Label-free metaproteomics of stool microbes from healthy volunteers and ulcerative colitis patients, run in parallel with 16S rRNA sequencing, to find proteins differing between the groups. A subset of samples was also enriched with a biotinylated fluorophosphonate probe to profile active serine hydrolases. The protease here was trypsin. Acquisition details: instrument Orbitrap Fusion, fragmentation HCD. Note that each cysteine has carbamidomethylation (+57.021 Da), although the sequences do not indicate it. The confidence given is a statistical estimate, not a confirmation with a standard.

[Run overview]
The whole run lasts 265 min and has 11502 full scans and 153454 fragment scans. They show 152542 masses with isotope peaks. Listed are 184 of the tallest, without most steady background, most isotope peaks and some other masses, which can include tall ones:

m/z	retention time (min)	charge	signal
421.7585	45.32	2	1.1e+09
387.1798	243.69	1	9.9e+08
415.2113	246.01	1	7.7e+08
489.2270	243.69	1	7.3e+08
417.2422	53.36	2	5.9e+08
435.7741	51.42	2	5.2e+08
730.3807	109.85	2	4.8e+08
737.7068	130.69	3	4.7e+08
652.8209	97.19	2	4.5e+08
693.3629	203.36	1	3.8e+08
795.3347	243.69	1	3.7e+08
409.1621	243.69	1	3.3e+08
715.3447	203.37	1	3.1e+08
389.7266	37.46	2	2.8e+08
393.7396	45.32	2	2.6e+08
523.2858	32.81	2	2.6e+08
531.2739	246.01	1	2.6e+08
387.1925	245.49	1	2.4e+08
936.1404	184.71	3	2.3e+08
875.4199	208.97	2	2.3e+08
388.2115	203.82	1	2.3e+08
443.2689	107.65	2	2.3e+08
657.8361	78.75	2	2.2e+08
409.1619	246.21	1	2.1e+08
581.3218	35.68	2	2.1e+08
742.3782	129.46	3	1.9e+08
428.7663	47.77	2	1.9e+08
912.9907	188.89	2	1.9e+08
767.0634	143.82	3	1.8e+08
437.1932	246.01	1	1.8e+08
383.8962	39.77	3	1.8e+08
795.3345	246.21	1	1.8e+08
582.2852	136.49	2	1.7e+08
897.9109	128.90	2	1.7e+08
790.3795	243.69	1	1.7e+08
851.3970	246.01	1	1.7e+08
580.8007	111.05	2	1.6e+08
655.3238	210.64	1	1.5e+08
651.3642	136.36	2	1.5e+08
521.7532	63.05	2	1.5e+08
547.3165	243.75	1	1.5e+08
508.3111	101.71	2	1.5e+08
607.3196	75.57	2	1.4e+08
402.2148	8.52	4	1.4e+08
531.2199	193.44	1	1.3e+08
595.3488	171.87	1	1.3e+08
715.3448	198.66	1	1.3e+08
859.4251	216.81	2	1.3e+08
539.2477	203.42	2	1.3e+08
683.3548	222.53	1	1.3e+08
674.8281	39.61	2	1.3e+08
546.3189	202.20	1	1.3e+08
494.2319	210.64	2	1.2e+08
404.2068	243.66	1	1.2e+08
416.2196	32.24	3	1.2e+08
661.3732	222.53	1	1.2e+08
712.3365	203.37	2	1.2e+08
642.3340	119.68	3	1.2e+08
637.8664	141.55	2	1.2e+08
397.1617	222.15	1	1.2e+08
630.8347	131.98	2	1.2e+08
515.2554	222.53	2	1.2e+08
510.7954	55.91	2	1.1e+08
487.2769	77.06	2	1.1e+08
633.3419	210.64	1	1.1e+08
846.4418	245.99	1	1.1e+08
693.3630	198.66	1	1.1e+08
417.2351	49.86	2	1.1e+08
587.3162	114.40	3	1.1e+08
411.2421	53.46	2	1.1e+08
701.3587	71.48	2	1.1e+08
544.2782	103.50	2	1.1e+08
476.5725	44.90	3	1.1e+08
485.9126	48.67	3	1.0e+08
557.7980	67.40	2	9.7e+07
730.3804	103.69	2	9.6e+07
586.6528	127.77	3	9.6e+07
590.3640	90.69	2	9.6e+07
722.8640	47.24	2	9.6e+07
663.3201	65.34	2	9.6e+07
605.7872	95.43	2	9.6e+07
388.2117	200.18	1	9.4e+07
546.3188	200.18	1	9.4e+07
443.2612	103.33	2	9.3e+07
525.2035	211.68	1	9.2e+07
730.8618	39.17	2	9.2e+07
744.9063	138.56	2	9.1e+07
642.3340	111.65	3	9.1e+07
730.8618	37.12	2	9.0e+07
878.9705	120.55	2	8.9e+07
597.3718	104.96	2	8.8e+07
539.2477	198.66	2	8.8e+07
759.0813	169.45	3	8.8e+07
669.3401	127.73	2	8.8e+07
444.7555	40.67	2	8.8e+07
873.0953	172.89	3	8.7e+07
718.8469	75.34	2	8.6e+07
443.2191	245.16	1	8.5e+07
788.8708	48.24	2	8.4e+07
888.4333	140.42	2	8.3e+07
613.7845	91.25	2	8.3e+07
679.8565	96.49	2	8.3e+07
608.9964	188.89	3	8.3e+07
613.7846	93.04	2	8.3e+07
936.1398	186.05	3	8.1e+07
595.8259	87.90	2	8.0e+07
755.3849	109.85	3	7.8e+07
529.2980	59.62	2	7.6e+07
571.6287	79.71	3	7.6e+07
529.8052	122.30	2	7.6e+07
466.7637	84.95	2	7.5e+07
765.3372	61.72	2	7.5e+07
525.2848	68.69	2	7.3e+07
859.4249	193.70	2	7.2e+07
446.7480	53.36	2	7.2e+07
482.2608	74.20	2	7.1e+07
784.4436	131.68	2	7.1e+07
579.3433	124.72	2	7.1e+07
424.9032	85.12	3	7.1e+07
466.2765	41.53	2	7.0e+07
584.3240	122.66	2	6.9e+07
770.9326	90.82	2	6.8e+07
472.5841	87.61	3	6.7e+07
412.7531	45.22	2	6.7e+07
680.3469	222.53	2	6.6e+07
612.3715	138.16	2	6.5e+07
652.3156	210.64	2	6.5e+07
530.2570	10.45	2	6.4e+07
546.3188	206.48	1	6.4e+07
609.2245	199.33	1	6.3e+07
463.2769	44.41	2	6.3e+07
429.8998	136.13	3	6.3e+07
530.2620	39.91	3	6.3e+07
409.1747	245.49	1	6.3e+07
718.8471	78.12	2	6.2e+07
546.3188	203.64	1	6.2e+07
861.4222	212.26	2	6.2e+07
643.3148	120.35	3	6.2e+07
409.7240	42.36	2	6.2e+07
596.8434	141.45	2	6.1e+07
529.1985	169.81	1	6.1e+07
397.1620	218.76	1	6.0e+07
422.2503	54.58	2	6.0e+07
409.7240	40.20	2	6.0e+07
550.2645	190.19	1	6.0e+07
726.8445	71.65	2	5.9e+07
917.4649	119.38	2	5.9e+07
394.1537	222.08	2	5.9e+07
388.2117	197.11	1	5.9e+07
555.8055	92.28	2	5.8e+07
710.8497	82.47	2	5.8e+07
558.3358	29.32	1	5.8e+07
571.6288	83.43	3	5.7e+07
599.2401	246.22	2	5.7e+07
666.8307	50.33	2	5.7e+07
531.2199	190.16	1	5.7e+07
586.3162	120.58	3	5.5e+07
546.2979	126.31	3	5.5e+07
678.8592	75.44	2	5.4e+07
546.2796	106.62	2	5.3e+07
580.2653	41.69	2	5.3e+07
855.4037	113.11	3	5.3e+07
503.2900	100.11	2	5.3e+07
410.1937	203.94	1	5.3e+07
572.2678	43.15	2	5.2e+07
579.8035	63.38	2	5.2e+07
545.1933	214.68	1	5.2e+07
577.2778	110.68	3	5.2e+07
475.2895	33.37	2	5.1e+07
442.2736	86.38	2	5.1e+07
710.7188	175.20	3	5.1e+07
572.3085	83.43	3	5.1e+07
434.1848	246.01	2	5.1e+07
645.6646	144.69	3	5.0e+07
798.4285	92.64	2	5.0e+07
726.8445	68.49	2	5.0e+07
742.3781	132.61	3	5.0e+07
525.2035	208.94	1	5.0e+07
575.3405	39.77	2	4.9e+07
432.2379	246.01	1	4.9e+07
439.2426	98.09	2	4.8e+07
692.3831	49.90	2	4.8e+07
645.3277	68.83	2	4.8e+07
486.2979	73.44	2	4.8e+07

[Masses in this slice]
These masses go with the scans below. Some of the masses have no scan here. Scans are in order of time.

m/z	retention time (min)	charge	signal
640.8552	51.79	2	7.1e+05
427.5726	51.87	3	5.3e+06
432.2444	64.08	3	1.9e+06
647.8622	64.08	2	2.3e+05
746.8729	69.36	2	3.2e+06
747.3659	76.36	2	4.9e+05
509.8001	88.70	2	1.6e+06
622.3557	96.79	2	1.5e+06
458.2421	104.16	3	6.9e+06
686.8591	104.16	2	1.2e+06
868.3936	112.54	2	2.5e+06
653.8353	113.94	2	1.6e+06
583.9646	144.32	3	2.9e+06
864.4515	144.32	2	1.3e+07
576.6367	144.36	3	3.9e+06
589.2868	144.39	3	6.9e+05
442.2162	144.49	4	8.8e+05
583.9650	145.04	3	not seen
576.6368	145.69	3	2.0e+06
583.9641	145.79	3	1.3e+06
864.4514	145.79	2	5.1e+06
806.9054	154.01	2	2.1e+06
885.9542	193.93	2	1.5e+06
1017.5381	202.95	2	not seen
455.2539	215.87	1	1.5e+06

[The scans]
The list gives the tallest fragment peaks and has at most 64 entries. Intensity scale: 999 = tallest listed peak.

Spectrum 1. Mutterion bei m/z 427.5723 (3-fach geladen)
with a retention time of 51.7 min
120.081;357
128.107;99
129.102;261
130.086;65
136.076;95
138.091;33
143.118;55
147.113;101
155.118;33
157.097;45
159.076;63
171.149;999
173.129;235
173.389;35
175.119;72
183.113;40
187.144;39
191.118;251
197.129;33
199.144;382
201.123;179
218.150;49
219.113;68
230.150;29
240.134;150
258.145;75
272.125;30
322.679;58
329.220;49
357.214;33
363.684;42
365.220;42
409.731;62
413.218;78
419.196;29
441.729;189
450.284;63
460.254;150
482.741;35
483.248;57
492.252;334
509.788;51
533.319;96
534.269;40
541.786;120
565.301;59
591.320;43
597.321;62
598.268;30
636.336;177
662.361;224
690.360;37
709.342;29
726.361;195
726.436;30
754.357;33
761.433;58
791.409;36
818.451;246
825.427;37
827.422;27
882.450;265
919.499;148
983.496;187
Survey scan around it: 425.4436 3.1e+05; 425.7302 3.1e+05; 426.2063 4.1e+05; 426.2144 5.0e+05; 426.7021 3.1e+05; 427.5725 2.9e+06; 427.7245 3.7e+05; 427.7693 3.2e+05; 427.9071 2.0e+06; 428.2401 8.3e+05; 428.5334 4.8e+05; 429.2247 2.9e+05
Assigned peaks: {"120.081": "immonium F", "129.102": "y1-H2O+", "130.086": "y1-NH3+", "147.113": "y1+", "157.097": "int. GV", "159.076": "int. TG", "171.149": "a2+", "173.129": "int. VT-CO", "183.113": "int. VT-H2O", "199.144": "b2+", "201.123": "int. VT", "240.134": "int. VTG-H2O", "258.145": "int. VTG", "357.214": "int. VVTG", "363.684": "y5++", "409.731": "y7-CH4SO++", "413.218": "y6++", "441.729": "y7++", "450.284": "y3+", "460.254": "y8-CH4SO++", "483.248": "y8-H2O++", "492.252": "y8++", "509.788": "y9-CH4SO++", "533.319": "y4-CH4SO+", "541.786": "y9++", "591.320": "y10++", "597.321": "y4+", "662.361": "y5-CH4SO+", "726.361": "y5+", "761.433": "y6-CH4SO+", "818.451": "y7-CH4SO+", "825.427": "y6+", "882.450": "y7+", "919.499": "y8-CH4SO+", "983.496": "y8+"}
Proposed sequence: VVVTGVEM(ox)FRK
Estimated probability: 99%
Other candidates: none in contention

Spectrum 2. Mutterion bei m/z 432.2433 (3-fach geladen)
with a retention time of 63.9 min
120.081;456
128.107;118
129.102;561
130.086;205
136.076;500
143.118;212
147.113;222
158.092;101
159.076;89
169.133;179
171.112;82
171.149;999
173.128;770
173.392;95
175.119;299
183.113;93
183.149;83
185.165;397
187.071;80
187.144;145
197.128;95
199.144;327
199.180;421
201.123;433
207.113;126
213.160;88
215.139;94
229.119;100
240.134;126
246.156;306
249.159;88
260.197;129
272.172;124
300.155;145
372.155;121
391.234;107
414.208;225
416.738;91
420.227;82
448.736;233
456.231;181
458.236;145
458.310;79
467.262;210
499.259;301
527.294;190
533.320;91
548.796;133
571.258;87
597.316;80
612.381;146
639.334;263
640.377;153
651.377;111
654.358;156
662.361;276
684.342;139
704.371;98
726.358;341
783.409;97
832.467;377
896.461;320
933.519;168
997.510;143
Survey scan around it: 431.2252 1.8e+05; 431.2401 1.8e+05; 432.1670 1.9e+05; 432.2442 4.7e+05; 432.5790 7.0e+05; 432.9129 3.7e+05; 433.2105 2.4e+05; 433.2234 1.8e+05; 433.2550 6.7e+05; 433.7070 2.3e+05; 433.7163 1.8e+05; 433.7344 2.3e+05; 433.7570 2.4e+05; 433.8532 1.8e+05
Assigned peaks: {"120.081": "immonium F", "129.102": "y1-H2O+", "130.086": "y1-NH3+", "147.113": "y1+", "171.149": "a2+", "199.144": "b2+", "300.155": "int. GIE", "416.738": "y7-CH4SO++", "420.227": "y6++", "448.736": "y7++", "467.262": "y8-CH4SO++", "499.259": "y8++", "533.320": "y4-CH4SO+", "548.796": "y9++", "597.316": "y4+", "662.361": "y5-CH4SO+", "726.358": "y5+", "832.467": "y7-CH4SO+", "896.461": "y7+", "933.519": "y8-CH4SO+", "997.510": "y8+"}
Proposed sequence: VVVTGIEM(ox)FRK
Estimated probability: 90%
Other candidates: none in contention

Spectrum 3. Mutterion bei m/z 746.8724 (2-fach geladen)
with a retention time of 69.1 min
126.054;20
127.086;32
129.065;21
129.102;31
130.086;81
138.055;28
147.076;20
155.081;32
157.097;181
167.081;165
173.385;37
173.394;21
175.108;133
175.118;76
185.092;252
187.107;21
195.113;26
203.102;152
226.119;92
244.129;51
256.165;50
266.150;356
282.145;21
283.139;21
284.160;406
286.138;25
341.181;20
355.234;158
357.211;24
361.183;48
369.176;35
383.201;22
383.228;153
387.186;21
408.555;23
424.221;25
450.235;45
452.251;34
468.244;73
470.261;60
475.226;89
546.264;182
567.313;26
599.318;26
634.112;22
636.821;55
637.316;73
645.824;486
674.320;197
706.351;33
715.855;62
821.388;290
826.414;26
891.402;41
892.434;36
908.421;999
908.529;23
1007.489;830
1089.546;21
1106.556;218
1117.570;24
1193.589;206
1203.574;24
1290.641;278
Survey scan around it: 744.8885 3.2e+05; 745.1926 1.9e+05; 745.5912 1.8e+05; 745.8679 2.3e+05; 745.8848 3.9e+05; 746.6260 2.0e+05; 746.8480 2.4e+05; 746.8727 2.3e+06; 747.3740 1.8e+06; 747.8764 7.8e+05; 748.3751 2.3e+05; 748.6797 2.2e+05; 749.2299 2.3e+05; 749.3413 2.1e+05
Assigned peaks: {"175.108": "a2+", "175.118": "y1+", "185.092": "b2-H2O+", "187.107": "int. SV", "203.102": "b2+", "266.150": "int. PSV-H2O", "282.145": "b3-H2O+", "284.160": "int. PSV", "286.138": "int. TPS", "361.183": "y3+", "369.176": "b4-H2O+", "383.228": "int. PSVV", "387.186": "b4+", "468.244": "b5-H2O+", "470.261": "int. PSVVS", "475.226": "y4+", "546.264": "y5+", "567.313": "b6-H2O+", "636.821": "y12-H2O++", "637.316": "y12-NH3++", "645.824": "y12++", "674.320": "y6+", "821.388": "y7+", "891.402": "y8-NH3+", "908.421": "y8+", "1007.489": "y9+", "1106.556": "y10+", "1193.589": "y11+", "1290.641": "y12+"}
Proposed sequence: TTPSVVSFQANGER
Estimated probability: 99%
Other candidates: none in contention

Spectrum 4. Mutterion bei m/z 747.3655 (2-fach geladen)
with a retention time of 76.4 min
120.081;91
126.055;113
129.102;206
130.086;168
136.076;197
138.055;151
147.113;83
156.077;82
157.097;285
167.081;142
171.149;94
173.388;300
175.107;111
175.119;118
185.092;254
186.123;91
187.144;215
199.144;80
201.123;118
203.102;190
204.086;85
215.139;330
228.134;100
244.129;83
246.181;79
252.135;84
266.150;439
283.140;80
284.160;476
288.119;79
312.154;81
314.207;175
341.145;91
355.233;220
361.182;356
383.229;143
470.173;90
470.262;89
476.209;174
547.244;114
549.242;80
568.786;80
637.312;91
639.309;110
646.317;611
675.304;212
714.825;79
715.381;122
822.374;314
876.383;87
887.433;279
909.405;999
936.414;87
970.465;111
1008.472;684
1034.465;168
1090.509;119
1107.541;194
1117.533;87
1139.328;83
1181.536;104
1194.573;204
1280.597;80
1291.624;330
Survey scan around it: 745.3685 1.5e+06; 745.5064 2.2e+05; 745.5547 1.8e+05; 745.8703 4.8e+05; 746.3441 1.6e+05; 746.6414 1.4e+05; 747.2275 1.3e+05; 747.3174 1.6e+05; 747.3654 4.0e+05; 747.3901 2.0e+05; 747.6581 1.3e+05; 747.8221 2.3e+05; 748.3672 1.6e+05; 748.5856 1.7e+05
Compared with scan 3, the neutral mass is about 0.99 Da heavier. Shared peaks include that scan's b2+, y1+ and y3+. Shifted by that mass: that scan's y4+ to 476.209, y5+ to 547.244, y6+ to 675.304, y7+ to 822.374, y8+ to 909.405.
Assigned peaks: {"120.081": "immonium F", "171.149": "int. VV-CO", "175.107": "a2+", "175.119": "y1+", "185.092": "b2-H2O+", "199.144": "int. VV", "203.102": "b2+", "266.150": "int. PSV-H2O", "284.160": "int. PSV", "361.182": "y3+", "383.229": "int. PSVV", "470.262": "int. PSVVS", "476.209": "y4+", "547.244": "y5+", "637.312": "y12-H2O++", "646.317": "y12++", "675.304": "y6+", "822.374": "y7+", "909.405": "y8+", "1008.472": "y9+", "1090.509": "y10-NH3+", "1107.541": "y10+", "1194.573": "y11+", "1291.624": "y12+"}
Proposed sequence: TTPSVVSFQAN(deam)GER
Estimated probability: 99%
Other candidates: none in contention

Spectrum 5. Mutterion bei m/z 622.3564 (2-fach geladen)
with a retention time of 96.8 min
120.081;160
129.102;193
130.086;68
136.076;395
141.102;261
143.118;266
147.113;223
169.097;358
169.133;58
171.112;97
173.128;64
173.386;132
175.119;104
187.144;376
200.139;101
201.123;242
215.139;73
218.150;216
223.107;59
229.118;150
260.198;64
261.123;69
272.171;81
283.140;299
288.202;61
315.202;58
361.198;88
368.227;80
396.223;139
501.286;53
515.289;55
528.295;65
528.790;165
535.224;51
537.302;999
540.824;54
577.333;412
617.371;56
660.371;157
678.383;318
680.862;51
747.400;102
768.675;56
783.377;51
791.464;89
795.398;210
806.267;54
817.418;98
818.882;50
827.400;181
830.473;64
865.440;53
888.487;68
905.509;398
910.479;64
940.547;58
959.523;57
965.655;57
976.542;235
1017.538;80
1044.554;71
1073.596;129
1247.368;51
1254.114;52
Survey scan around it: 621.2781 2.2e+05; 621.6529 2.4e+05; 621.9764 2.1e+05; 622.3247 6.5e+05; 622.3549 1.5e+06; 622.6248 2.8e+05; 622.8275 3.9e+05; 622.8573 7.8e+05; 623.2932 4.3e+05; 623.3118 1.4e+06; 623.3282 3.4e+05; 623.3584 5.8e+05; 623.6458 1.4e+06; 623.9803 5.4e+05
Assigned peaks: {"129.102": "y1-H2O+", "130.086": "y1-NH3+", "136.076": "immonium Y", "141.102": "int. PA-CO", "143.118": "a2+", "147.113": "y1+", "169.097": "int. PA", "171.112": "b2+", "187.144": "int. LT-CO", "200.139": "y2-H2O+", "201.123": "y2-NH3+", "215.139": "int. LT", "218.150": "y2+", "261.123": "int. PY", "283.140": "int. PAN", "396.223": "int. IPAN", "528.295": "y10-H2O++", "528.790": "y10-NH3++", "537.302": "y10++", "577.333": "y5+", "660.371": "y6-H2O+", "678.383": "y6+", "747.400": "b8-NH3+", "791.464": "y7+", "888.487": "y8-NH3+", "905.509": "y8+", "959.523": "y9-NH3+", "976.542": "y9+", "1073.596": "y10+"}
Proposed sequence: GIPANLTPYVAK
Estimated probability: 99%
Other candidates: none in contention

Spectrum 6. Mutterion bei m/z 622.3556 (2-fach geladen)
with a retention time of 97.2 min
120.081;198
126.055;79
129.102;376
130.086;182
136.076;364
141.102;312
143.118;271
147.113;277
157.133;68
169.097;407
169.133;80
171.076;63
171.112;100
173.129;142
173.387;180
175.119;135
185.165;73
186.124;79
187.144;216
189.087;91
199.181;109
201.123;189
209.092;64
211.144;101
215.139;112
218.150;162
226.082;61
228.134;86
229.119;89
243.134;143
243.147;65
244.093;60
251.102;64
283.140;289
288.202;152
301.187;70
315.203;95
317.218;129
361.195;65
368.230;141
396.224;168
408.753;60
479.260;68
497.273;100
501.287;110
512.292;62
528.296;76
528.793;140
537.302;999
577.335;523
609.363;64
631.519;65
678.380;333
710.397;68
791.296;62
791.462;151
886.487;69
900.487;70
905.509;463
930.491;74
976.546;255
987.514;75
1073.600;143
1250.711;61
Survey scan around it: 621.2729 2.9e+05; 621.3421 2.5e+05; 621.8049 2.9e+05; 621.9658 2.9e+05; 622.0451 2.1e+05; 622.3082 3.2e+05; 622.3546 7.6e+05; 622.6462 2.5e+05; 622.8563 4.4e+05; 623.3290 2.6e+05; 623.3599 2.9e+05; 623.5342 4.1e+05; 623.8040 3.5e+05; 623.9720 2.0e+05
The same precursor as scan 5 and at about the same time. Recurring here: that scan's y2+, y5+, y6+, y7+, y8+, y9+, y10+ and y10++.
Assigned peaks: {"129.102": "y1-H2O+", "130.086": "y1-NH3+", "136.076": "immonium Y", "141.102": "int. PA-CO", "143.118": "a2+", "147.113": "y1+", "169.097": "int. PA", "171.112": "b2+", "187.144": "int. LT-CO", "201.123": "y2-NH3+", "211.144": "int. IP", "215.139": "int. LT", "218.150": "y2+", "228.134": "int. NL", "283.140": "int. PAN", "317.218": "y3+", "396.224": "int. IPAN", "497.273": "int. PANLT", "528.296": "y10-H2O++", "528.793": "y10-NH3++", "537.302": "y10++", "577.335": "y5+", "678.380": "y6+", "791.462": "y7+", "905.509": "y8+", "976.546": "y9+", "1073.600": "y10+"}
Proposed sequence: GIPANLTPYVAK
Estimated probability: 99%
Other candidates: none in contention

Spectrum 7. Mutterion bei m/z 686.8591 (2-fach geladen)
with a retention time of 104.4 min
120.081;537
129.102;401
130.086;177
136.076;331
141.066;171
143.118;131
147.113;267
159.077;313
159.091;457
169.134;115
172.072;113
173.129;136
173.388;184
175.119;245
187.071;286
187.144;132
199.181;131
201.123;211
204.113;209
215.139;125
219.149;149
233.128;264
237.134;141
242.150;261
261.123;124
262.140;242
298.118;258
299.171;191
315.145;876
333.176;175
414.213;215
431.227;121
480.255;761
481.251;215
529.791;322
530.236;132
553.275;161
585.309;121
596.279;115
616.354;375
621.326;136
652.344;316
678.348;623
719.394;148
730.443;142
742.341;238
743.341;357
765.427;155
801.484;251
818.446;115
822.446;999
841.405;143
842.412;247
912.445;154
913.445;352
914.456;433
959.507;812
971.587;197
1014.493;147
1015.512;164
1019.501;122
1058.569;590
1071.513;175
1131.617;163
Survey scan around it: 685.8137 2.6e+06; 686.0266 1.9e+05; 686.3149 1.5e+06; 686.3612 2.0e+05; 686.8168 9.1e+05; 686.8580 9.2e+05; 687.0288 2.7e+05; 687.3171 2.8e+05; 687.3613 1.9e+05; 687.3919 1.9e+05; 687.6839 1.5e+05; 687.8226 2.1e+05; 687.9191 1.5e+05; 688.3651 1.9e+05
Assigned peaks: {"120.081": "immonium F", "159.091": "immonium W", "175.119": "y1+", "237.134": "int. VH", "298.118": "b2-NH3+", "315.145": "b2+", "414.213": "b3+", "480.255": "y9++", "529.791": "y10++", "553.275": "y5+", "585.309": "y11-NH3++", "652.344": "y6+", "678.348": "precursor-NH3++", "765.427": "y7+", "822.446": "y8+", "959.507": "y9+", "1058.569": "y10+"}
Proposed sequence: WQVHGIVSFGSR
Estimated probability: 99%
Other candidates: none in contention

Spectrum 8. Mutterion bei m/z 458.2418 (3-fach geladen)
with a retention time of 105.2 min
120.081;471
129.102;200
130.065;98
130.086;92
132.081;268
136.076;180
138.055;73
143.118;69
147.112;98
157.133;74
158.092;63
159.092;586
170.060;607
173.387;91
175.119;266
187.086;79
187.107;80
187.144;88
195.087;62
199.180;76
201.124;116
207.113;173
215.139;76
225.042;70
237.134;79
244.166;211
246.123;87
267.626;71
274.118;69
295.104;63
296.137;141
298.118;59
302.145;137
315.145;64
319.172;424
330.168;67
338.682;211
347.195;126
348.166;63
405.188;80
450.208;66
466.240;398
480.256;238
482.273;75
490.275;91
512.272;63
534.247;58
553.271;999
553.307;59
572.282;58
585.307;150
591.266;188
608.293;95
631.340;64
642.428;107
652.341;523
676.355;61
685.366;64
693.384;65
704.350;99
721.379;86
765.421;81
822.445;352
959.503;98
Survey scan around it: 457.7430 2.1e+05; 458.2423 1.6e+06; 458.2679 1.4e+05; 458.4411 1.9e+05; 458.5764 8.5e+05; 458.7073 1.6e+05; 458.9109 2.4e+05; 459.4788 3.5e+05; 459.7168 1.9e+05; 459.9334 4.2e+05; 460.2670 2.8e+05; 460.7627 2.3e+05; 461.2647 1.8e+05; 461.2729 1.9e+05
Same neutral mass as scan 7, at another charge. Shared peaks include scan 7's b2+, y1+, y5+, y6+, y7+, y8+, y9+ and y9++.
Assigned peaks: {"120.081": "immonium F", "158.092": "y1-NH3+", "159.092": "immonium W", "175.119": "y1+", "187.107": "int. VS", "195.087": "int. HG", "237.134": "int. VH", "267.626": "b4-NH3++", "296.137": "b5-NH3++", "298.118": "b2-NH3+", "302.145": "y3-NH3+", "315.145": "b2+", "319.172": "y3+", "466.240": "y4+", "480.256": "y9++", "534.247": "b4-NH3+", "553.271": "y5+", "585.307": "y11-NH3++", "591.266": "b5-NH3+", "608.293": "b5+", "652.341": "y6+", "693.384": "a6+", "704.350": "b6-NH3+", "721.379": "b6+", "765.421": "y7+", "822.445": "y8+", "959.503": "y9+"}
Proposed sequence: WQVHGIVSFGSR
Estimated probability: 99%
Other candidates: none in contention

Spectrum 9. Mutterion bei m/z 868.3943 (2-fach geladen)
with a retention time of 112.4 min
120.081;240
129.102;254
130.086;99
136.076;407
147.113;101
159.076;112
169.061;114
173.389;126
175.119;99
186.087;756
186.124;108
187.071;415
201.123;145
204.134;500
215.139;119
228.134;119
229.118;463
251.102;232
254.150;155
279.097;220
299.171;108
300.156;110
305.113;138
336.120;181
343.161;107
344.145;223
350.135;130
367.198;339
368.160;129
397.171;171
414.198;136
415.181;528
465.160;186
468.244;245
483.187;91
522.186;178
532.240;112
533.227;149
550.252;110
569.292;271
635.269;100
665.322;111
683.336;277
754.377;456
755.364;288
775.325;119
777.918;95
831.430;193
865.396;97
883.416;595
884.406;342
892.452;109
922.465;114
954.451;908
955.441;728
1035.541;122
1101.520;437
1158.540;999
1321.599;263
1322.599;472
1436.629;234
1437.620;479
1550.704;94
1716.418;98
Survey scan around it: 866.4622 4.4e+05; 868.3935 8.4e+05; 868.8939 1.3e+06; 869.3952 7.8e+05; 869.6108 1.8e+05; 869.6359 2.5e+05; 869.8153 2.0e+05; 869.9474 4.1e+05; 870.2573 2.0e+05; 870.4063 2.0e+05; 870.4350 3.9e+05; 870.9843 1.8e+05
Assigned peaks: {"120.081": "immonium F", "129.102": "y1-H2O+", "130.086": "y1-NH3+", "136.076": "immonium Y", "147.113": "y1+", "169.061": "b2-NH3+", "186.087": "b2+", "186.124": "y2-H2O+", "204.134": "y2+", "299.171": "b3+", "336.120": "int. DYG", "343.161": "int. NID", "367.198": "y3+", "368.160": "int. YGF", "397.171": "b4-NH3+", "414.198": "b4+", "468.244": "y4+", "483.187": "int. DYGF", "569.292": "y5+", "755.364": "y7+", "884.406": "y8+", "955.441": "y9+", "1322.599": "y12+", "1437.620": "y13+", "1550.704": "y14+"}
Proposed sequence: ANIDYGFAEADTTYGK
Estimated probability: 99%
Other candidates: none in contention

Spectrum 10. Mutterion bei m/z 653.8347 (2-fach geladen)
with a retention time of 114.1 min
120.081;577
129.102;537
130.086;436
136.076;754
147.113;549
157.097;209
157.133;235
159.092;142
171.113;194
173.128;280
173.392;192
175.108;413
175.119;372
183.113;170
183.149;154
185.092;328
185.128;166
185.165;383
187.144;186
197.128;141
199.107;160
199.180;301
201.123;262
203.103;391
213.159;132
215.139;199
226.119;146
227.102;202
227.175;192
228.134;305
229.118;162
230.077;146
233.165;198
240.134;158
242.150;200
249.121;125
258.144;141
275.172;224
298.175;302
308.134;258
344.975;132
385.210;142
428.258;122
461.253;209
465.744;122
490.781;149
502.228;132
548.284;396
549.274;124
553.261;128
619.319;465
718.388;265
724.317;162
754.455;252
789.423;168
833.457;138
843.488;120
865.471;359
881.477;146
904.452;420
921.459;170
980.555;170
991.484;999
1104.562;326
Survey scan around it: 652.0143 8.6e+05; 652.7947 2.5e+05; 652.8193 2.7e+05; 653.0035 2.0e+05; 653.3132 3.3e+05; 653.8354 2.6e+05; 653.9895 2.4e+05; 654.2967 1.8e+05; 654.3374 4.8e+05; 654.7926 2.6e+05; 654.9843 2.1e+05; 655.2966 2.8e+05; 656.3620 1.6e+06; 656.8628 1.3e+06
Assigned peaks: {"129.102": "y1-H2O+", "130.086": "y1-NH3+", "147.113": "y1+", "159.092": "immonium W", "175.108": "a2+", "185.092": "b2-H2O+", "203.103": "b2+", "242.150": "int. AVA", "258.144": "y2-NH3+", "275.172": "y2+", "298.175": "b3-H2O+", "385.210": "b4-H2O+", "461.253": "y3+", "548.284": "y4+", "619.319": "y5+", "718.388": "y6+", "789.423": "y7+", "904.452": "y8+", "991.484": "y9+", "1104.562": "y10+"}
Proposed sequence: TTLSDAVASWQK
Estimated probability: 99%
Other candidates: none in contention

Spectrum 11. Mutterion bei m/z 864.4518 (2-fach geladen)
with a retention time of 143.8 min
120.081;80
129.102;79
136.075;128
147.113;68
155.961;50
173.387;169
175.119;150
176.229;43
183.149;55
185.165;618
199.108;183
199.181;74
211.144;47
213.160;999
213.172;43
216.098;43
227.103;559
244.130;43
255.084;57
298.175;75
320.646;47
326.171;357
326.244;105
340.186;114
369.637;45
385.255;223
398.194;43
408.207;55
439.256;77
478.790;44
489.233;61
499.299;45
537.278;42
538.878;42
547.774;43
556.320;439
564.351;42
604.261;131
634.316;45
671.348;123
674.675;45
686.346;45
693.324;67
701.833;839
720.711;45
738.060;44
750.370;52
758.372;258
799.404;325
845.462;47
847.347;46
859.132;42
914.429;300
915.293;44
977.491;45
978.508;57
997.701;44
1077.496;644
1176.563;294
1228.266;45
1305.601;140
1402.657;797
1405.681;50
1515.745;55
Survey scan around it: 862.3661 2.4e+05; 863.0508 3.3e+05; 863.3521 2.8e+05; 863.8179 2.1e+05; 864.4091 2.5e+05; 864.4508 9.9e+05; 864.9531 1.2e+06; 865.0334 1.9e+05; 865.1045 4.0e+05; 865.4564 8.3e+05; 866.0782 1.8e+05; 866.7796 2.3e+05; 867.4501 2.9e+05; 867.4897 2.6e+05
Assigned peaks: {"136.075": "immonium Y", "175.119": "y1+", "183.149": "int. LP-CO", "185.165": "a2+", "199.108": "int. PE-CO", "211.144": "int. LP", "213.160": "b2+", "227.103": "int. PE", "326.171": "int. PEV", "326.244": "b3+", "340.186": "int. LPE", "385.255": "y3+", "439.256": "int. VLPE", "489.233": "int. PEVY", "499.299": "y4+", "556.320": "y5+", "604.261": "int. PEVYD", "671.348": "y6+", "693.324": "y12-NH3++", "701.833": "y12++", "758.372": "y13++", "799.404": "y7+", "914.429": "y8+", "1077.496": "y9+", "1176.563": "y10+", "1305.601": "y11+", "1402.657": "y12+", "1515.745": "y13+"}
Proposed sequence: LVLPEVYDQDGNPLR
Estimated probability: 99%
Other candidates: none in contention

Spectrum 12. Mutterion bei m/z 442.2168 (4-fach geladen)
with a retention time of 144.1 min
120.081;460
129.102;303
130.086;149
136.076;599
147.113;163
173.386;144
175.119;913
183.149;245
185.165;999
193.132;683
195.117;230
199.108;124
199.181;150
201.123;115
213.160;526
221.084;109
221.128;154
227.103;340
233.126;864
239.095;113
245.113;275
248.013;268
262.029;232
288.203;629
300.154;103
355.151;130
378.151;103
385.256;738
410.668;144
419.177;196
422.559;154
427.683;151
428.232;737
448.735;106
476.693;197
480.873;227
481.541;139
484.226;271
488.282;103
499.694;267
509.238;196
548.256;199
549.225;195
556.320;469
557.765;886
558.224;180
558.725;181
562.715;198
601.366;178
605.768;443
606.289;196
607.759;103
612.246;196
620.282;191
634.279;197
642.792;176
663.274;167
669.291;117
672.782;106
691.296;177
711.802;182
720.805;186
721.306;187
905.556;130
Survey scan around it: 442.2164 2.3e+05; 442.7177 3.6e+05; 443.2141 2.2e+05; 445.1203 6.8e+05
Assigned peaks: no assignments
Proposed sequence: none found

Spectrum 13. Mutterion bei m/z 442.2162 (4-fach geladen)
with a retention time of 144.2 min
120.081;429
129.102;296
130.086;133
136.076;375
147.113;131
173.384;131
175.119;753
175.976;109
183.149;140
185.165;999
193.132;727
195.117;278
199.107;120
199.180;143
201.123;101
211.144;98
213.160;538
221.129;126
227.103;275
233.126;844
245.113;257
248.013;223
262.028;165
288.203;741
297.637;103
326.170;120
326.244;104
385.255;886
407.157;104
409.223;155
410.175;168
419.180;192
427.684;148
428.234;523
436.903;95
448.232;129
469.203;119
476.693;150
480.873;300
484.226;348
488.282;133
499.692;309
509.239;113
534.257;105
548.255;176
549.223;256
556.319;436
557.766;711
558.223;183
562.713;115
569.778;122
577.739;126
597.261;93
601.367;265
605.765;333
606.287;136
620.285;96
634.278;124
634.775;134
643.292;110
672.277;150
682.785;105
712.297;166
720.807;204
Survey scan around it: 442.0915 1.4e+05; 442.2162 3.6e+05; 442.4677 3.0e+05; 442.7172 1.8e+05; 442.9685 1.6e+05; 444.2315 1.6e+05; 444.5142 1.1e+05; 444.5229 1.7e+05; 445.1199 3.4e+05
Compared with scan 11, this peptide measures about 37.95 Da heavier. Recurring here: scan 11's b2+, b3+, y1+, y3+ and y5+. Moved by the same mass, divided by the ion's charge: that scan's y12++ to 720.807.
Assigned peaks: {"136.076": "immonium Y", "175.119": "y1+", "183.149": "int. LP-CO", "185.165": "a2+", "193.132": "y3++", "199.107": "int. PE-CO", "211.144": "int. LP", "213.160": "b2+", "227.103": "int. PE", "288.203": "y2+", "326.170": "int. PEV", "326.244": "b3+", "385.255": "y3+", "476.693": "y8++", "549.223": "y9-H2O++", "556.319": "y5+", "558.223": "y9++", "672.277": "y11++", "712.297": "y12-NH3++", "720.807": "y12++"}
Proposed sequence: LVLPEVYDQDGNPLR and a calcium ion in place of two protons (+37.947 Da), position not fixed by the fragments
Estimated probability: 90%
Other candidates: none in contention

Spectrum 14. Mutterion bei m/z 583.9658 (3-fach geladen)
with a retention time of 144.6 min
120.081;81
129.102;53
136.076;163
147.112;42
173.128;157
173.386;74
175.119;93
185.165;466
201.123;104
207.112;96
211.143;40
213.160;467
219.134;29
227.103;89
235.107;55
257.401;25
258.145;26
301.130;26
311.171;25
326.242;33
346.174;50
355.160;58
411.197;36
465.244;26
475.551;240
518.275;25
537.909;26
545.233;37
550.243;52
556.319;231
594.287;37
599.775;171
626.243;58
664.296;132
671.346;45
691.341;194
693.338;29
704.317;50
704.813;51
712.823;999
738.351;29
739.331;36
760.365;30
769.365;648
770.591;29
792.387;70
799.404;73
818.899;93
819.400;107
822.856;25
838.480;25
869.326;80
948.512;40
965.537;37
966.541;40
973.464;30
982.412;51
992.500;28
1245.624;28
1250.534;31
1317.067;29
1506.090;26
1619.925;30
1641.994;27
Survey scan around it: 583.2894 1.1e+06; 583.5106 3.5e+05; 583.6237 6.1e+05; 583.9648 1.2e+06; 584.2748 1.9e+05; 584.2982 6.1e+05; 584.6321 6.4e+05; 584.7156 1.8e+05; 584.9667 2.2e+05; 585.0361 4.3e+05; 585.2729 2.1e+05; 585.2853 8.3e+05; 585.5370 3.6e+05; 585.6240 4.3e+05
Against scan 11, the neutral mass is about 21.99 Da heavier. Shared peaks include scan 11's b2+, b3+, y1+ and y5+. Shifted by that mass, divided by the ion's charge: scan 11's y12++ to 712.823, y13++ to 769.365.
Assigned peaks: {"136.076": "immonium Y", "175.119": "y1+", "185.165": "a2+", "211.143": "int. LP", "213.160": "b2+", "227.103": "int. PE", "326.242": "b3+", "411.197": "y7++", "475.551": "y12+++", "550.243": "y9++", "556.319": "y5+", "599.775": "y10++", "664.296": "y11++", "704.317": "y12-NH3++", "704.813": "y12-NH3++ isotope", "712.823": "y12++", "760.365": "y13-H2O++", "769.365": "y13++", "818.899": "y14++", "819.400": "y14++ isotope"}
Proposed sequence: LVLPEVYDQDGNPLR with a sodium ion in place of a proton (+21.982 Da) (unlocalised)
Estimated probability: 90%
Other candidates: none in contention

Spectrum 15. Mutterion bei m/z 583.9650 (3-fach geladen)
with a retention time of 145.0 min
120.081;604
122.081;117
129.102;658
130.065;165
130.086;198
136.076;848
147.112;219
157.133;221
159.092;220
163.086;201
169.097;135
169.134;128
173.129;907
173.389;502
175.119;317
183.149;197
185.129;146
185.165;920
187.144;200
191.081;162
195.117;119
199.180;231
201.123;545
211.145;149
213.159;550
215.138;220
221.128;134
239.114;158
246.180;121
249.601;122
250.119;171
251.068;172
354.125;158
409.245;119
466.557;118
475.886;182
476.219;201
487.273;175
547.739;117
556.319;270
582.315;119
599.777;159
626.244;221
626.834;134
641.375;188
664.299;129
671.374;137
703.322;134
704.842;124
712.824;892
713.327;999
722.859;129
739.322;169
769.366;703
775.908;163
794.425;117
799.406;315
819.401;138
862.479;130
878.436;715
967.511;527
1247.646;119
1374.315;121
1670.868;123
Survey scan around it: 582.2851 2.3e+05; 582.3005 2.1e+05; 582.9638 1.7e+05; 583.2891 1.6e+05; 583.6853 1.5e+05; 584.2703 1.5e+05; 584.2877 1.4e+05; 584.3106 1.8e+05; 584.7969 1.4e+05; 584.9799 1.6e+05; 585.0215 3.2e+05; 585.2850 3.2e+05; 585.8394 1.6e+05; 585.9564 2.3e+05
The same precursor as scan 14 and at about the same time. A modification may sit on another residue here, which would move the fragments between the two sites. The peaks in common include that scan's b2+, y1+, y5+, y10++, y11++, y12++ and y13++.
Assigned peaks: {"136.076": "immonium Y", "175.119": "y1+", "185.165": "a2+", "213.159": "b2+", "556.319": "y5+", "599.777": "y10++", "626.244": "int. PEVYD(na)", "664.299": "y11++", "712.824": "y12++", "713.327": "y12++ isotope", "769.366": "y13++", "799.406": "y7+"}
Proposed sequence: LVLPEVYDQDGNPLR, carrying a sodium ion in place of a proton (+21.982 Da) at an undetermined site
Estimated probability: 90%
Other candidates: none in contention

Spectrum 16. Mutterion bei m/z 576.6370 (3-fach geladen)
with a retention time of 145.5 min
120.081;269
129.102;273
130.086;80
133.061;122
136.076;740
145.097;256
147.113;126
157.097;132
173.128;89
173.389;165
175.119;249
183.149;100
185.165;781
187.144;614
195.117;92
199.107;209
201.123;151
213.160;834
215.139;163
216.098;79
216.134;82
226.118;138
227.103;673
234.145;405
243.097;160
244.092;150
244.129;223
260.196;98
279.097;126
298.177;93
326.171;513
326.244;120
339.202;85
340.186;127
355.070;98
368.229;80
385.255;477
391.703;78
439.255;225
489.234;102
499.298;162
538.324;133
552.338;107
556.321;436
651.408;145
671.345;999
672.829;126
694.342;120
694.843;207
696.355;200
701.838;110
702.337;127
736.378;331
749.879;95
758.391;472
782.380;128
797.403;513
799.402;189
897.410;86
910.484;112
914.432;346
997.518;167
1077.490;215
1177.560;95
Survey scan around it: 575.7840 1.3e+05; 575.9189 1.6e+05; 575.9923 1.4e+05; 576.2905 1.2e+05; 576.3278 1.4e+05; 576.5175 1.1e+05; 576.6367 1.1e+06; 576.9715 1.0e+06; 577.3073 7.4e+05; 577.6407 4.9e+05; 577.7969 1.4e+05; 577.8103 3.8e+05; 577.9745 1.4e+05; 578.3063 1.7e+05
Same neutral mass as scan 11, at another charge, but 2 min later. Shared peaks include scan 11's y3+, y4+, y5+, y6+, y7+, y8+, y9+ and y12++.
Assigned peaks: {"136.076": "immonium Y", "175.119": "y1+", "185.165": "a2+", "199.107": "int. PE-CO", "213.160": "b2+", "216.098": "int. DQ-CO", "227.103": "int. PE", "244.092": "int. DQ", "279.097": "int. YD", "326.171": "int. PEV", "326.244": "b3+", "340.186": "int. LPE", "368.229": "y3-NH3+", "385.255": "y3+", "439.255": "int. VLPE", "489.234": "int. PEVY", "499.298": "y4+", "552.338": "b5+", "556.321": "y5+", "651.408": "b6+", "671.345": "y6+", "701.838": "y12++", "702.337": "y12++ isotope", "782.380": "y7-NH3+", "799.402": "y7+", "897.410": "y8-NH3+", "914.432": "y8+", "1077.490": "y9+"}
Proposed sequence: LVLPEVYDQDGNPLR
Estimated probability: 99%
Other candidates: none in contention

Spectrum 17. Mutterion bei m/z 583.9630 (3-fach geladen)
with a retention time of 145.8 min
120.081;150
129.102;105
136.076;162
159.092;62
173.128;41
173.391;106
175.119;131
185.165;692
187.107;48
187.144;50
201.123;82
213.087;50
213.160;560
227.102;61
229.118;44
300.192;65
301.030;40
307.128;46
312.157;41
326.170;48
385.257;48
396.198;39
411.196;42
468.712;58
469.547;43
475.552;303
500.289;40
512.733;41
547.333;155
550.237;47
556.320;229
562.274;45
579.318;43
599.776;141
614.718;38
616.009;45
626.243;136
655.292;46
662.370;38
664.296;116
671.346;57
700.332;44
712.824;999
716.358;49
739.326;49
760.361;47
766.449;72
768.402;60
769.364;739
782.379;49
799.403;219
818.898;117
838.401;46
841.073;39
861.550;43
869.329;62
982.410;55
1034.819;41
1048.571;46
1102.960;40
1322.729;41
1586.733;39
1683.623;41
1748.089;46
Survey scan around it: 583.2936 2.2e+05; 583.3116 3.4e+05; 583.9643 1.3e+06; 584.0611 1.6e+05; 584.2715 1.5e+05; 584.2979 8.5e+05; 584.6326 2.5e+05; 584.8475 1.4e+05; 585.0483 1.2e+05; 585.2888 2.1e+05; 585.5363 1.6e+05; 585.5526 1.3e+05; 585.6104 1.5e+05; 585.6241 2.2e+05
The same precursor as scan 15. Recurring here: scan 15's b2+, y1+, y5+, y7+, y10++, y11++, y12++ and y13++.
Assigned peaks: {"136.076": "immonium Y", "175.119": "y1+", "185.165": "a2+", "201.123": "int. EV-CO", "213.160": "b2+", "227.102": "int. PE", "229.118": "int. EV", "326.170": "int. PEV", "385.257": "y3+", "468.712": "y8++", "475.552": "y12+++", "550.237": "y9++", "556.320": "y5+", "599.776": "y10++", "626.243": "int. PEVYD(na)", "655.292": "y11-H2O++", "664.296": "y11++", "671.346": "y6+", "712.824": "y12++", "760.361": "y13-H2O++", "769.364": "y13++", "782.379": "y7-NH3+", "799.403": "y7+", "818.898": "y14++"}
Proposed sequence: LVLPEVYDQDGNPLR plus a sodium ion in place of a proton (+21.982 Da), site not determined
Estimated probability: 90%
Other candidates: none in contention

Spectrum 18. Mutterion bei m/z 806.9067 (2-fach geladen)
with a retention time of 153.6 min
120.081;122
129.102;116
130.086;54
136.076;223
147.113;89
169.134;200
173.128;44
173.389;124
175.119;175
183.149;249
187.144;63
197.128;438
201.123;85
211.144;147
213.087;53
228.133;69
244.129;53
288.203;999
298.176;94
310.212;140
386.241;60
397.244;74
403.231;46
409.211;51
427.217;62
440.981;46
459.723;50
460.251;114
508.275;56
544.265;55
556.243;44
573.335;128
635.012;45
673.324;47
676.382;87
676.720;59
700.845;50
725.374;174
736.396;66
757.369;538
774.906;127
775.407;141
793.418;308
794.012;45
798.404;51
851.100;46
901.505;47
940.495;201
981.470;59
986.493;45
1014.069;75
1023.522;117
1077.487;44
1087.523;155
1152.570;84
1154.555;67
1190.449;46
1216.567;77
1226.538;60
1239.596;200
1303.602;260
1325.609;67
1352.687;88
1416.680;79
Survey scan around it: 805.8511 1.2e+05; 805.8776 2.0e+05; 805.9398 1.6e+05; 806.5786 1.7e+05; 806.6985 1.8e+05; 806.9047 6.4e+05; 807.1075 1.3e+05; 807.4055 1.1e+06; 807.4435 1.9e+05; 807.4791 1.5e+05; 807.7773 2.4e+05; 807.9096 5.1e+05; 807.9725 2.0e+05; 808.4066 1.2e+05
Assigned peaks: {"120.081": "immonium F", "136.076": "immonium Y", "169.134": "a2+", "173.128": "int. LS-CO", "175.119": "y1+", "183.149": "int. PL-CO", "197.128": "b2+", "201.123": "int. LS", "211.144": "int. PL", "288.203": "y2+", "298.176": "int. PLS", "310.212": "b3+", "397.244": "b4+", "403.231": "y3+", "427.217": "int. PLSE", "460.251": "y4+", "508.275": "b5-H2O+", "544.265": "y9++", "573.335": "y5+", "673.324": "b6+", "725.374": "y13-CH4SO++", "736.396": "y6+", "757.369": "y13++", "774.906": "precursor-CH4SO++", "775.407": "y7-H2O+", "793.418": "y7+", "940.495": "y8+", "1023.522": "y9-CH4SO+", "1087.523": "y9+", "1152.570": "y10-CH4SO+", "1216.567": "y10+", "1239.596": "y11-CH4SO+", "1303.602": "y11+", "1325.609": "b12+", "1352.687": "y12-CH4SO+", "1416.680": "y12+"}
Proposed sequence: VPLSEM(ox)FGYIGDLR
Estimated probability: 99%
Other candidates: none in contention

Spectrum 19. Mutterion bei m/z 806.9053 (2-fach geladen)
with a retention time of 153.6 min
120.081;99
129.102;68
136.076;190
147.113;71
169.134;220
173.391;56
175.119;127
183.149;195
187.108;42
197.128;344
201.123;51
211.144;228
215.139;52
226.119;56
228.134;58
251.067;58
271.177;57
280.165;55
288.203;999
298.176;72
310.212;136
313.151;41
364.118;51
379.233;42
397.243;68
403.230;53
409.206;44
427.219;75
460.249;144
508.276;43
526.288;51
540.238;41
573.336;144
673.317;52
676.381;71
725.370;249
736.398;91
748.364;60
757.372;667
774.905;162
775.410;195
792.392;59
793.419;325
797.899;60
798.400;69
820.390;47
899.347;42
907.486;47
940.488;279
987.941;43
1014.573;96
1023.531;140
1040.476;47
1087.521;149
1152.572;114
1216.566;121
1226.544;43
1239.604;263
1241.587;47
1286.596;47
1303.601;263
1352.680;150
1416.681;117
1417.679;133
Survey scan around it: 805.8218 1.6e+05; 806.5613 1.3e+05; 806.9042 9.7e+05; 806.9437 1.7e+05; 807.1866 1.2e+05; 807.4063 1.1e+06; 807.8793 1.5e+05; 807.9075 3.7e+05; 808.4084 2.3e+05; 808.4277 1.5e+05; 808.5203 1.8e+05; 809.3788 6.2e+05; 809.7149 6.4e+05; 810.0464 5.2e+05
The same precursor as scan 18 and at about the same time. Recurring here: that scan's y6+, y7+, y8+, y9+, y10+, y11+, y12+ and y13++.
Assigned peaks: {"120.081": "immonium F", "136.076": "immonium Y", "169.134": "a2+", "175.119": "y1+", "183.149": "int. PL-CO", "197.128": "b2+", "201.123": "int. LS", "211.144": "int. PL", "271.177": "y2-NH3+", "280.165": "int. PLS-H2O", "288.203": "y2+", "298.176": "int. PLS", "310.212": "b3+", "364.118": "int. SEM(ox)", "379.233": "b4-H2O+", "397.243": "b4+", "403.230": "y3+", "427.219": "int. PLSE", "460.249": "y4+", "508.276": "b5-H2O+", "526.288": "b5+", "573.336": "y5+", "673.317": "b6+", "725.370": "y13-CH4SO++", "736.398": "y6+", "748.364": "y13-H2O++", "757.372": "y13++", "774.905": "precursor-CH4SO++", "775.410": "y7-H2O+", "792.392": "a7+", "793.419": "y7+", "797.899": "precursor-H2O++", "798.400": "precursor-H2O++ isotope", "820.390": "b7+", "940.488": "y8+", "1023.531": "y9-CH4SO+", "1040.476": "b9+", "1087.521": "y9+", "1152.572": "y10-CH4SO+", "1216.566": "y10+", "1239.604": "y11-CH4SO+", "1303.601": "y11+", "1352.680": "y12-CH4SO+", "1416.681": "y12+", "1417.679": "y12+ isotope"}
Proposed sequence: VPLSEM(ox)FGYIGDLR
Estimated probability: 99%
Other candidates: none in contention

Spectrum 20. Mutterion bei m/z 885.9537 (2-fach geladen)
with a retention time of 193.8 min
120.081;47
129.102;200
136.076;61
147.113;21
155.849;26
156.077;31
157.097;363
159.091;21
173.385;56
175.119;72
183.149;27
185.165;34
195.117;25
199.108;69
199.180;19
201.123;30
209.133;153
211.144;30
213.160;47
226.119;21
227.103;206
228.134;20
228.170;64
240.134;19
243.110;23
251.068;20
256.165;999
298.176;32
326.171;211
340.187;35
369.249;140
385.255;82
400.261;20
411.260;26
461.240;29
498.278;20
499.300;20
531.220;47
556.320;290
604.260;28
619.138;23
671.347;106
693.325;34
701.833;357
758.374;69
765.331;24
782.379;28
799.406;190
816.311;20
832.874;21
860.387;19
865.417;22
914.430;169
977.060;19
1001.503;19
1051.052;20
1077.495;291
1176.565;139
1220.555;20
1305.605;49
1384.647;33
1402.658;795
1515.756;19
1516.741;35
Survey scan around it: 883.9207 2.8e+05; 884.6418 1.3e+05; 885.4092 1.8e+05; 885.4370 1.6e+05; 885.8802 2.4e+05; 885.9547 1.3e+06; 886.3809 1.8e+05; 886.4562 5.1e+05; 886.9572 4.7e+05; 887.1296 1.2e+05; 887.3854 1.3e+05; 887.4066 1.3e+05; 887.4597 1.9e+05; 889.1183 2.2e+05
Compared with scan 16, the neutral mass is about 43.00 Da heavier. The peaks in common include scan 16's y3+, y4+, y5+, y6+, y7+, y8+, y9+ and y12++. Moved by the same mass: scan 16's b2+ to 256.165, b3+ to 369.249.
Assigned peaks: {"129.102": "a1+", "136.076": "immonium Y", "157.097": "b1+", "175.119": "y1+", "183.149": "int. LP-CO", "185.165": "int. VL-CO", "199.108": "int. PE-CO", "211.144": "int. LP", "213.160": "int. VL", "227.103": "int. PE", "228.170": "a2+", "256.165": "b2+", "326.171": "int. PEV", "340.187": "int. LPE", "369.249": "b3+", "385.255": "y3+", "499.300": "y4+", "556.320": "y5+", "604.260": "int. PEVYD", "671.347": "y6+", "693.325": "y12-NH3++", "701.833": "y12++", "758.374": "y13++", "782.379": "y7-NH3+", "799.406": "y7+", "914.430": "y8+", "1077.495": "y9+", "1176.565": "y10+", "1305.605": "y11+", "1384.647": "y12-H2O+", "1402.658": "y12+", "1515.756": "y13+"}
Proposed sequence: (carb)-LVLPEVYDQDGNPLR
Estimated probability: 90%
Other candidates: none in contention

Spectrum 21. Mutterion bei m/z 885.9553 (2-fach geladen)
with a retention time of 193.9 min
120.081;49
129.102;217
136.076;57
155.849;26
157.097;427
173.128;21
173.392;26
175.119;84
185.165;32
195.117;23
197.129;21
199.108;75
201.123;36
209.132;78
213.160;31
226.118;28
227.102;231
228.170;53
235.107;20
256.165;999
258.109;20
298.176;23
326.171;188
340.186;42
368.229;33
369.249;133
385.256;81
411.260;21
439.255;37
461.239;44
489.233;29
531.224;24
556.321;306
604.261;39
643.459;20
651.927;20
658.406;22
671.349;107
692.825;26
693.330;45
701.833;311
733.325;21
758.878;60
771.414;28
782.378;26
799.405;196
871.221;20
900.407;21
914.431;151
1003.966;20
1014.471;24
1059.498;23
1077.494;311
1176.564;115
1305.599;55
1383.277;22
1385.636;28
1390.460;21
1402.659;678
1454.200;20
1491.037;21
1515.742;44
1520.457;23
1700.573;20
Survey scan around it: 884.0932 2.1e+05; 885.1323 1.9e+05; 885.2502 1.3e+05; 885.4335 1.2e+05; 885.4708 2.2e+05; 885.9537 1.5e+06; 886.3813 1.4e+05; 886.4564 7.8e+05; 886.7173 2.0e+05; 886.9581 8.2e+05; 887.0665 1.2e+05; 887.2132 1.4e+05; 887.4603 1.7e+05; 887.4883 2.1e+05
The same precursor as scan 20 and at about the same time. Shared peaks include that scan's y7+, y8+, y9+, y10+, y11+, y12+, y12++ and y13+.
Assigned peaks: {"129.102": "a1+", "136.076": "immonium Y", "157.097": "b1+", "175.119": "y1+", "185.165": "int. VL-CO", "199.108": "int. PE-CO", "213.160": "int. VL", "227.102": "int. PE", "228.170": "a2+", "256.165": "b2+", "326.171": "int. PEV", "340.186": "int. LPE", "368.229": "y3-NH3+", "369.249": "b3+", "385.256": "y3+", "439.255": "int. VLPE", "489.233": "int. PEVY", "556.321": "y5+", "604.261": "int. PEVYD", "671.349": "y6+", "692.825": "y12-H2O++", "701.833": "y12++", "782.378": "y7-NH3+", "799.405": "y7+", "914.431": "y8+", "1077.494": "y9+", "1176.564": "y10+", "1305.599": "y11+", "1385.636": "y12-NH3+", "1402.659": "y12+", "1515.742": "y13+"}
Proposed sequence: (carb)-LVLPEVYDQDGNPLR
Estimated probability: 90%
Other candidates: none in contention

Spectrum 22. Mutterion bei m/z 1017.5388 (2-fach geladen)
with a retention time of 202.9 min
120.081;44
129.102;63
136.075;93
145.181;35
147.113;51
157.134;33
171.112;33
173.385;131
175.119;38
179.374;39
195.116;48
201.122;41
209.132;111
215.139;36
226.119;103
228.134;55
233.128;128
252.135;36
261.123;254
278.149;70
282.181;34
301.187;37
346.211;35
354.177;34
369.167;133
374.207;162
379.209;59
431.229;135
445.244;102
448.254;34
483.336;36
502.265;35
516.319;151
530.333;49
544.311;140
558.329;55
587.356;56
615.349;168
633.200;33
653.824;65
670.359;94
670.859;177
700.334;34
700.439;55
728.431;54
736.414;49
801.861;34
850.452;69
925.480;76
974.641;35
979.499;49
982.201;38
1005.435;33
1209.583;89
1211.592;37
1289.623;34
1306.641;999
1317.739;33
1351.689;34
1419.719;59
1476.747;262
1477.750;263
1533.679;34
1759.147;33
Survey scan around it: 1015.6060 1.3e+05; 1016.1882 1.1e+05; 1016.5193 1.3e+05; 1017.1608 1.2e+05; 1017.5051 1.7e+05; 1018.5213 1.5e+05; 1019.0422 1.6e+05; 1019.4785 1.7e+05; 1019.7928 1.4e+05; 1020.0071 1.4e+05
Assigned peaks: {"120.081": "immonium F", "136.075": "immonium Y", "157.134": "a2+", "171.112": "int. LG", "175.119": "y1+", "233.128": "int. PY-CO", "261.123": "int. PY", "282.181": "b3+", "374.207": "int. LPY", "379.209": "y3+", "431.229": "int. PYLG", "445.244": "b4+", "530.333": "a5+", "544.311": "int. PYLGL", "558.329": "b5+", "587.356": "a6+", "615.349": "b6+", "653.824": "y11++", "700.439": "a7+", "728.431": "b7+", "736.414": "y6+", "850.452": "y7+", "925.480": "y16++", "979.499": "y8+", "1209.583": "y10+", "1289.623": "y11-NH3+", "1306.641": "y11+", "1419.719": "y12+", "1476.747": "y13+", "1477.750": "y13+ isotope"}
Proposed sequence: ALPYLGLPTEENPFLGFR
Estimated probability: 99%
Other candidates: none in contention

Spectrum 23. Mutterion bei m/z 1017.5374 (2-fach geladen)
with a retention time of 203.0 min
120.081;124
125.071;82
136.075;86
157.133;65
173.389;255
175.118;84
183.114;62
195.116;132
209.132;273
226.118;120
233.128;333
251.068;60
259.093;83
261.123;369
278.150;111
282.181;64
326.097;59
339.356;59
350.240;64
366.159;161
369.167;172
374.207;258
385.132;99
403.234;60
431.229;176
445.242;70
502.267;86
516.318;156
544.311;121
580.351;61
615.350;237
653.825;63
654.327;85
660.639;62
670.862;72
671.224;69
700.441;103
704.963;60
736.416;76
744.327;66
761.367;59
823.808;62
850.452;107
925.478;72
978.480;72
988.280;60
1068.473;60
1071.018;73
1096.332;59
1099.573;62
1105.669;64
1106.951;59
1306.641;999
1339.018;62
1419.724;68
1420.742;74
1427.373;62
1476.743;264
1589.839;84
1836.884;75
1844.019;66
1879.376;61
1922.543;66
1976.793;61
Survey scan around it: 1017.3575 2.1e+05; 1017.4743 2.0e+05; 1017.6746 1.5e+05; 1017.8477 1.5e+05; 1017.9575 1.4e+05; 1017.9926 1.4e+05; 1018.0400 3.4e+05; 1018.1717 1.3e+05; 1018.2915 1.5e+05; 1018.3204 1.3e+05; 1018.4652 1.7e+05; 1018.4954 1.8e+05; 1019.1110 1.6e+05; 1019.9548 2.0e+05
The same precursor as scan 22 and at about the same time. Recurring here: that scan's y1+, y6+, y7+, y11+, y11++, y12+, y13+ and y16++.
Assigned peaks: {"120.081": "immonium F", "136.075": "immonium Y", "157.133": "a2+", "175.118": "y1+", "282.181": "b3+", "374.207": "int. LPY", "431.229": "int. PYLG", "445.242": "b4+", "544.311": "int. PYLGL", "615.350": "b6+", "653.825": "y11++", "654.327": "y11++ isotope", "736.416": "y6+", "850.452": "y7+", "925.478": "y16++", "1306.641": "y11+", "1419.724": "y12+", "1476.743": "y13+", "1589.839": "y14+"}
Proposed sequence: ALPYLGLPTEENPFLGFR
Estimated probability: 99%
Other candidates: none in contention

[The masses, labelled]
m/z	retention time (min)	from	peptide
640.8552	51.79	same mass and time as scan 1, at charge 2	VVVTGVEM(ox)FRK
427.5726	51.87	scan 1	VVVTGVEM(ox)FRK
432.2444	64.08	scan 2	VVVTGIEM(ox)FRK
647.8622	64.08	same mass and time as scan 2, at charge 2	VVVTGIEM(ox)FRK
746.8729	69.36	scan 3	TTPSVVSFQANGER
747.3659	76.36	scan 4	TTPSVVSFQAN(deam)GER
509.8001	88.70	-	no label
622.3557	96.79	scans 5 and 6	GIPANLTPYVAK
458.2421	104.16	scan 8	WQVHGIVSFGSR
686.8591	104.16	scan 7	WQVHGIVSFGSR
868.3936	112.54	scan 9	ANIDYGFAEADTTYGK
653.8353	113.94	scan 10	TTLSDAVASWQK
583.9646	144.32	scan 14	LVLPEVYDQDGNPLR and a sodium ion in place of a proton (+21.982 Da), position not fixed by the fragments
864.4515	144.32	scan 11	LVLPEVYDQDGNPLR
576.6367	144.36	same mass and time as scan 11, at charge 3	LVLPEVYDQDGNPLR
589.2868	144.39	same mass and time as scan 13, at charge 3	LVLPEVYDQDGNPLR with a calcium ion in place of two protons (+37.947 Da); the site is not settled
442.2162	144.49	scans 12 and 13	LVLPEVYDQDGNPLR with a calcium ion in place of two protons (+37.947 Da) (unlocalised)
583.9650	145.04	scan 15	LVLPEVYDQDGNPLR, carrying a sodium ion in place of a proton (+21.982 Da) at an undetermined site
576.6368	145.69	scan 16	LVLPEVYDQDGNPLR
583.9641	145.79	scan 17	LVLPEVYDQDGNPLR, carrying a sodium ion in place of a proton (+21.982 Da) at an undetermined site
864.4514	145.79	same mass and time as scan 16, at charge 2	LVLPEVYDQDGNPLR
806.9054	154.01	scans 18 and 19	VPLSEM(ox)FGYIGDLR
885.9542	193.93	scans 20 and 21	(carb)-LVLPEVYDQDGNPLR
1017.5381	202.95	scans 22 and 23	ALPYLGLPTEENPFLGFR
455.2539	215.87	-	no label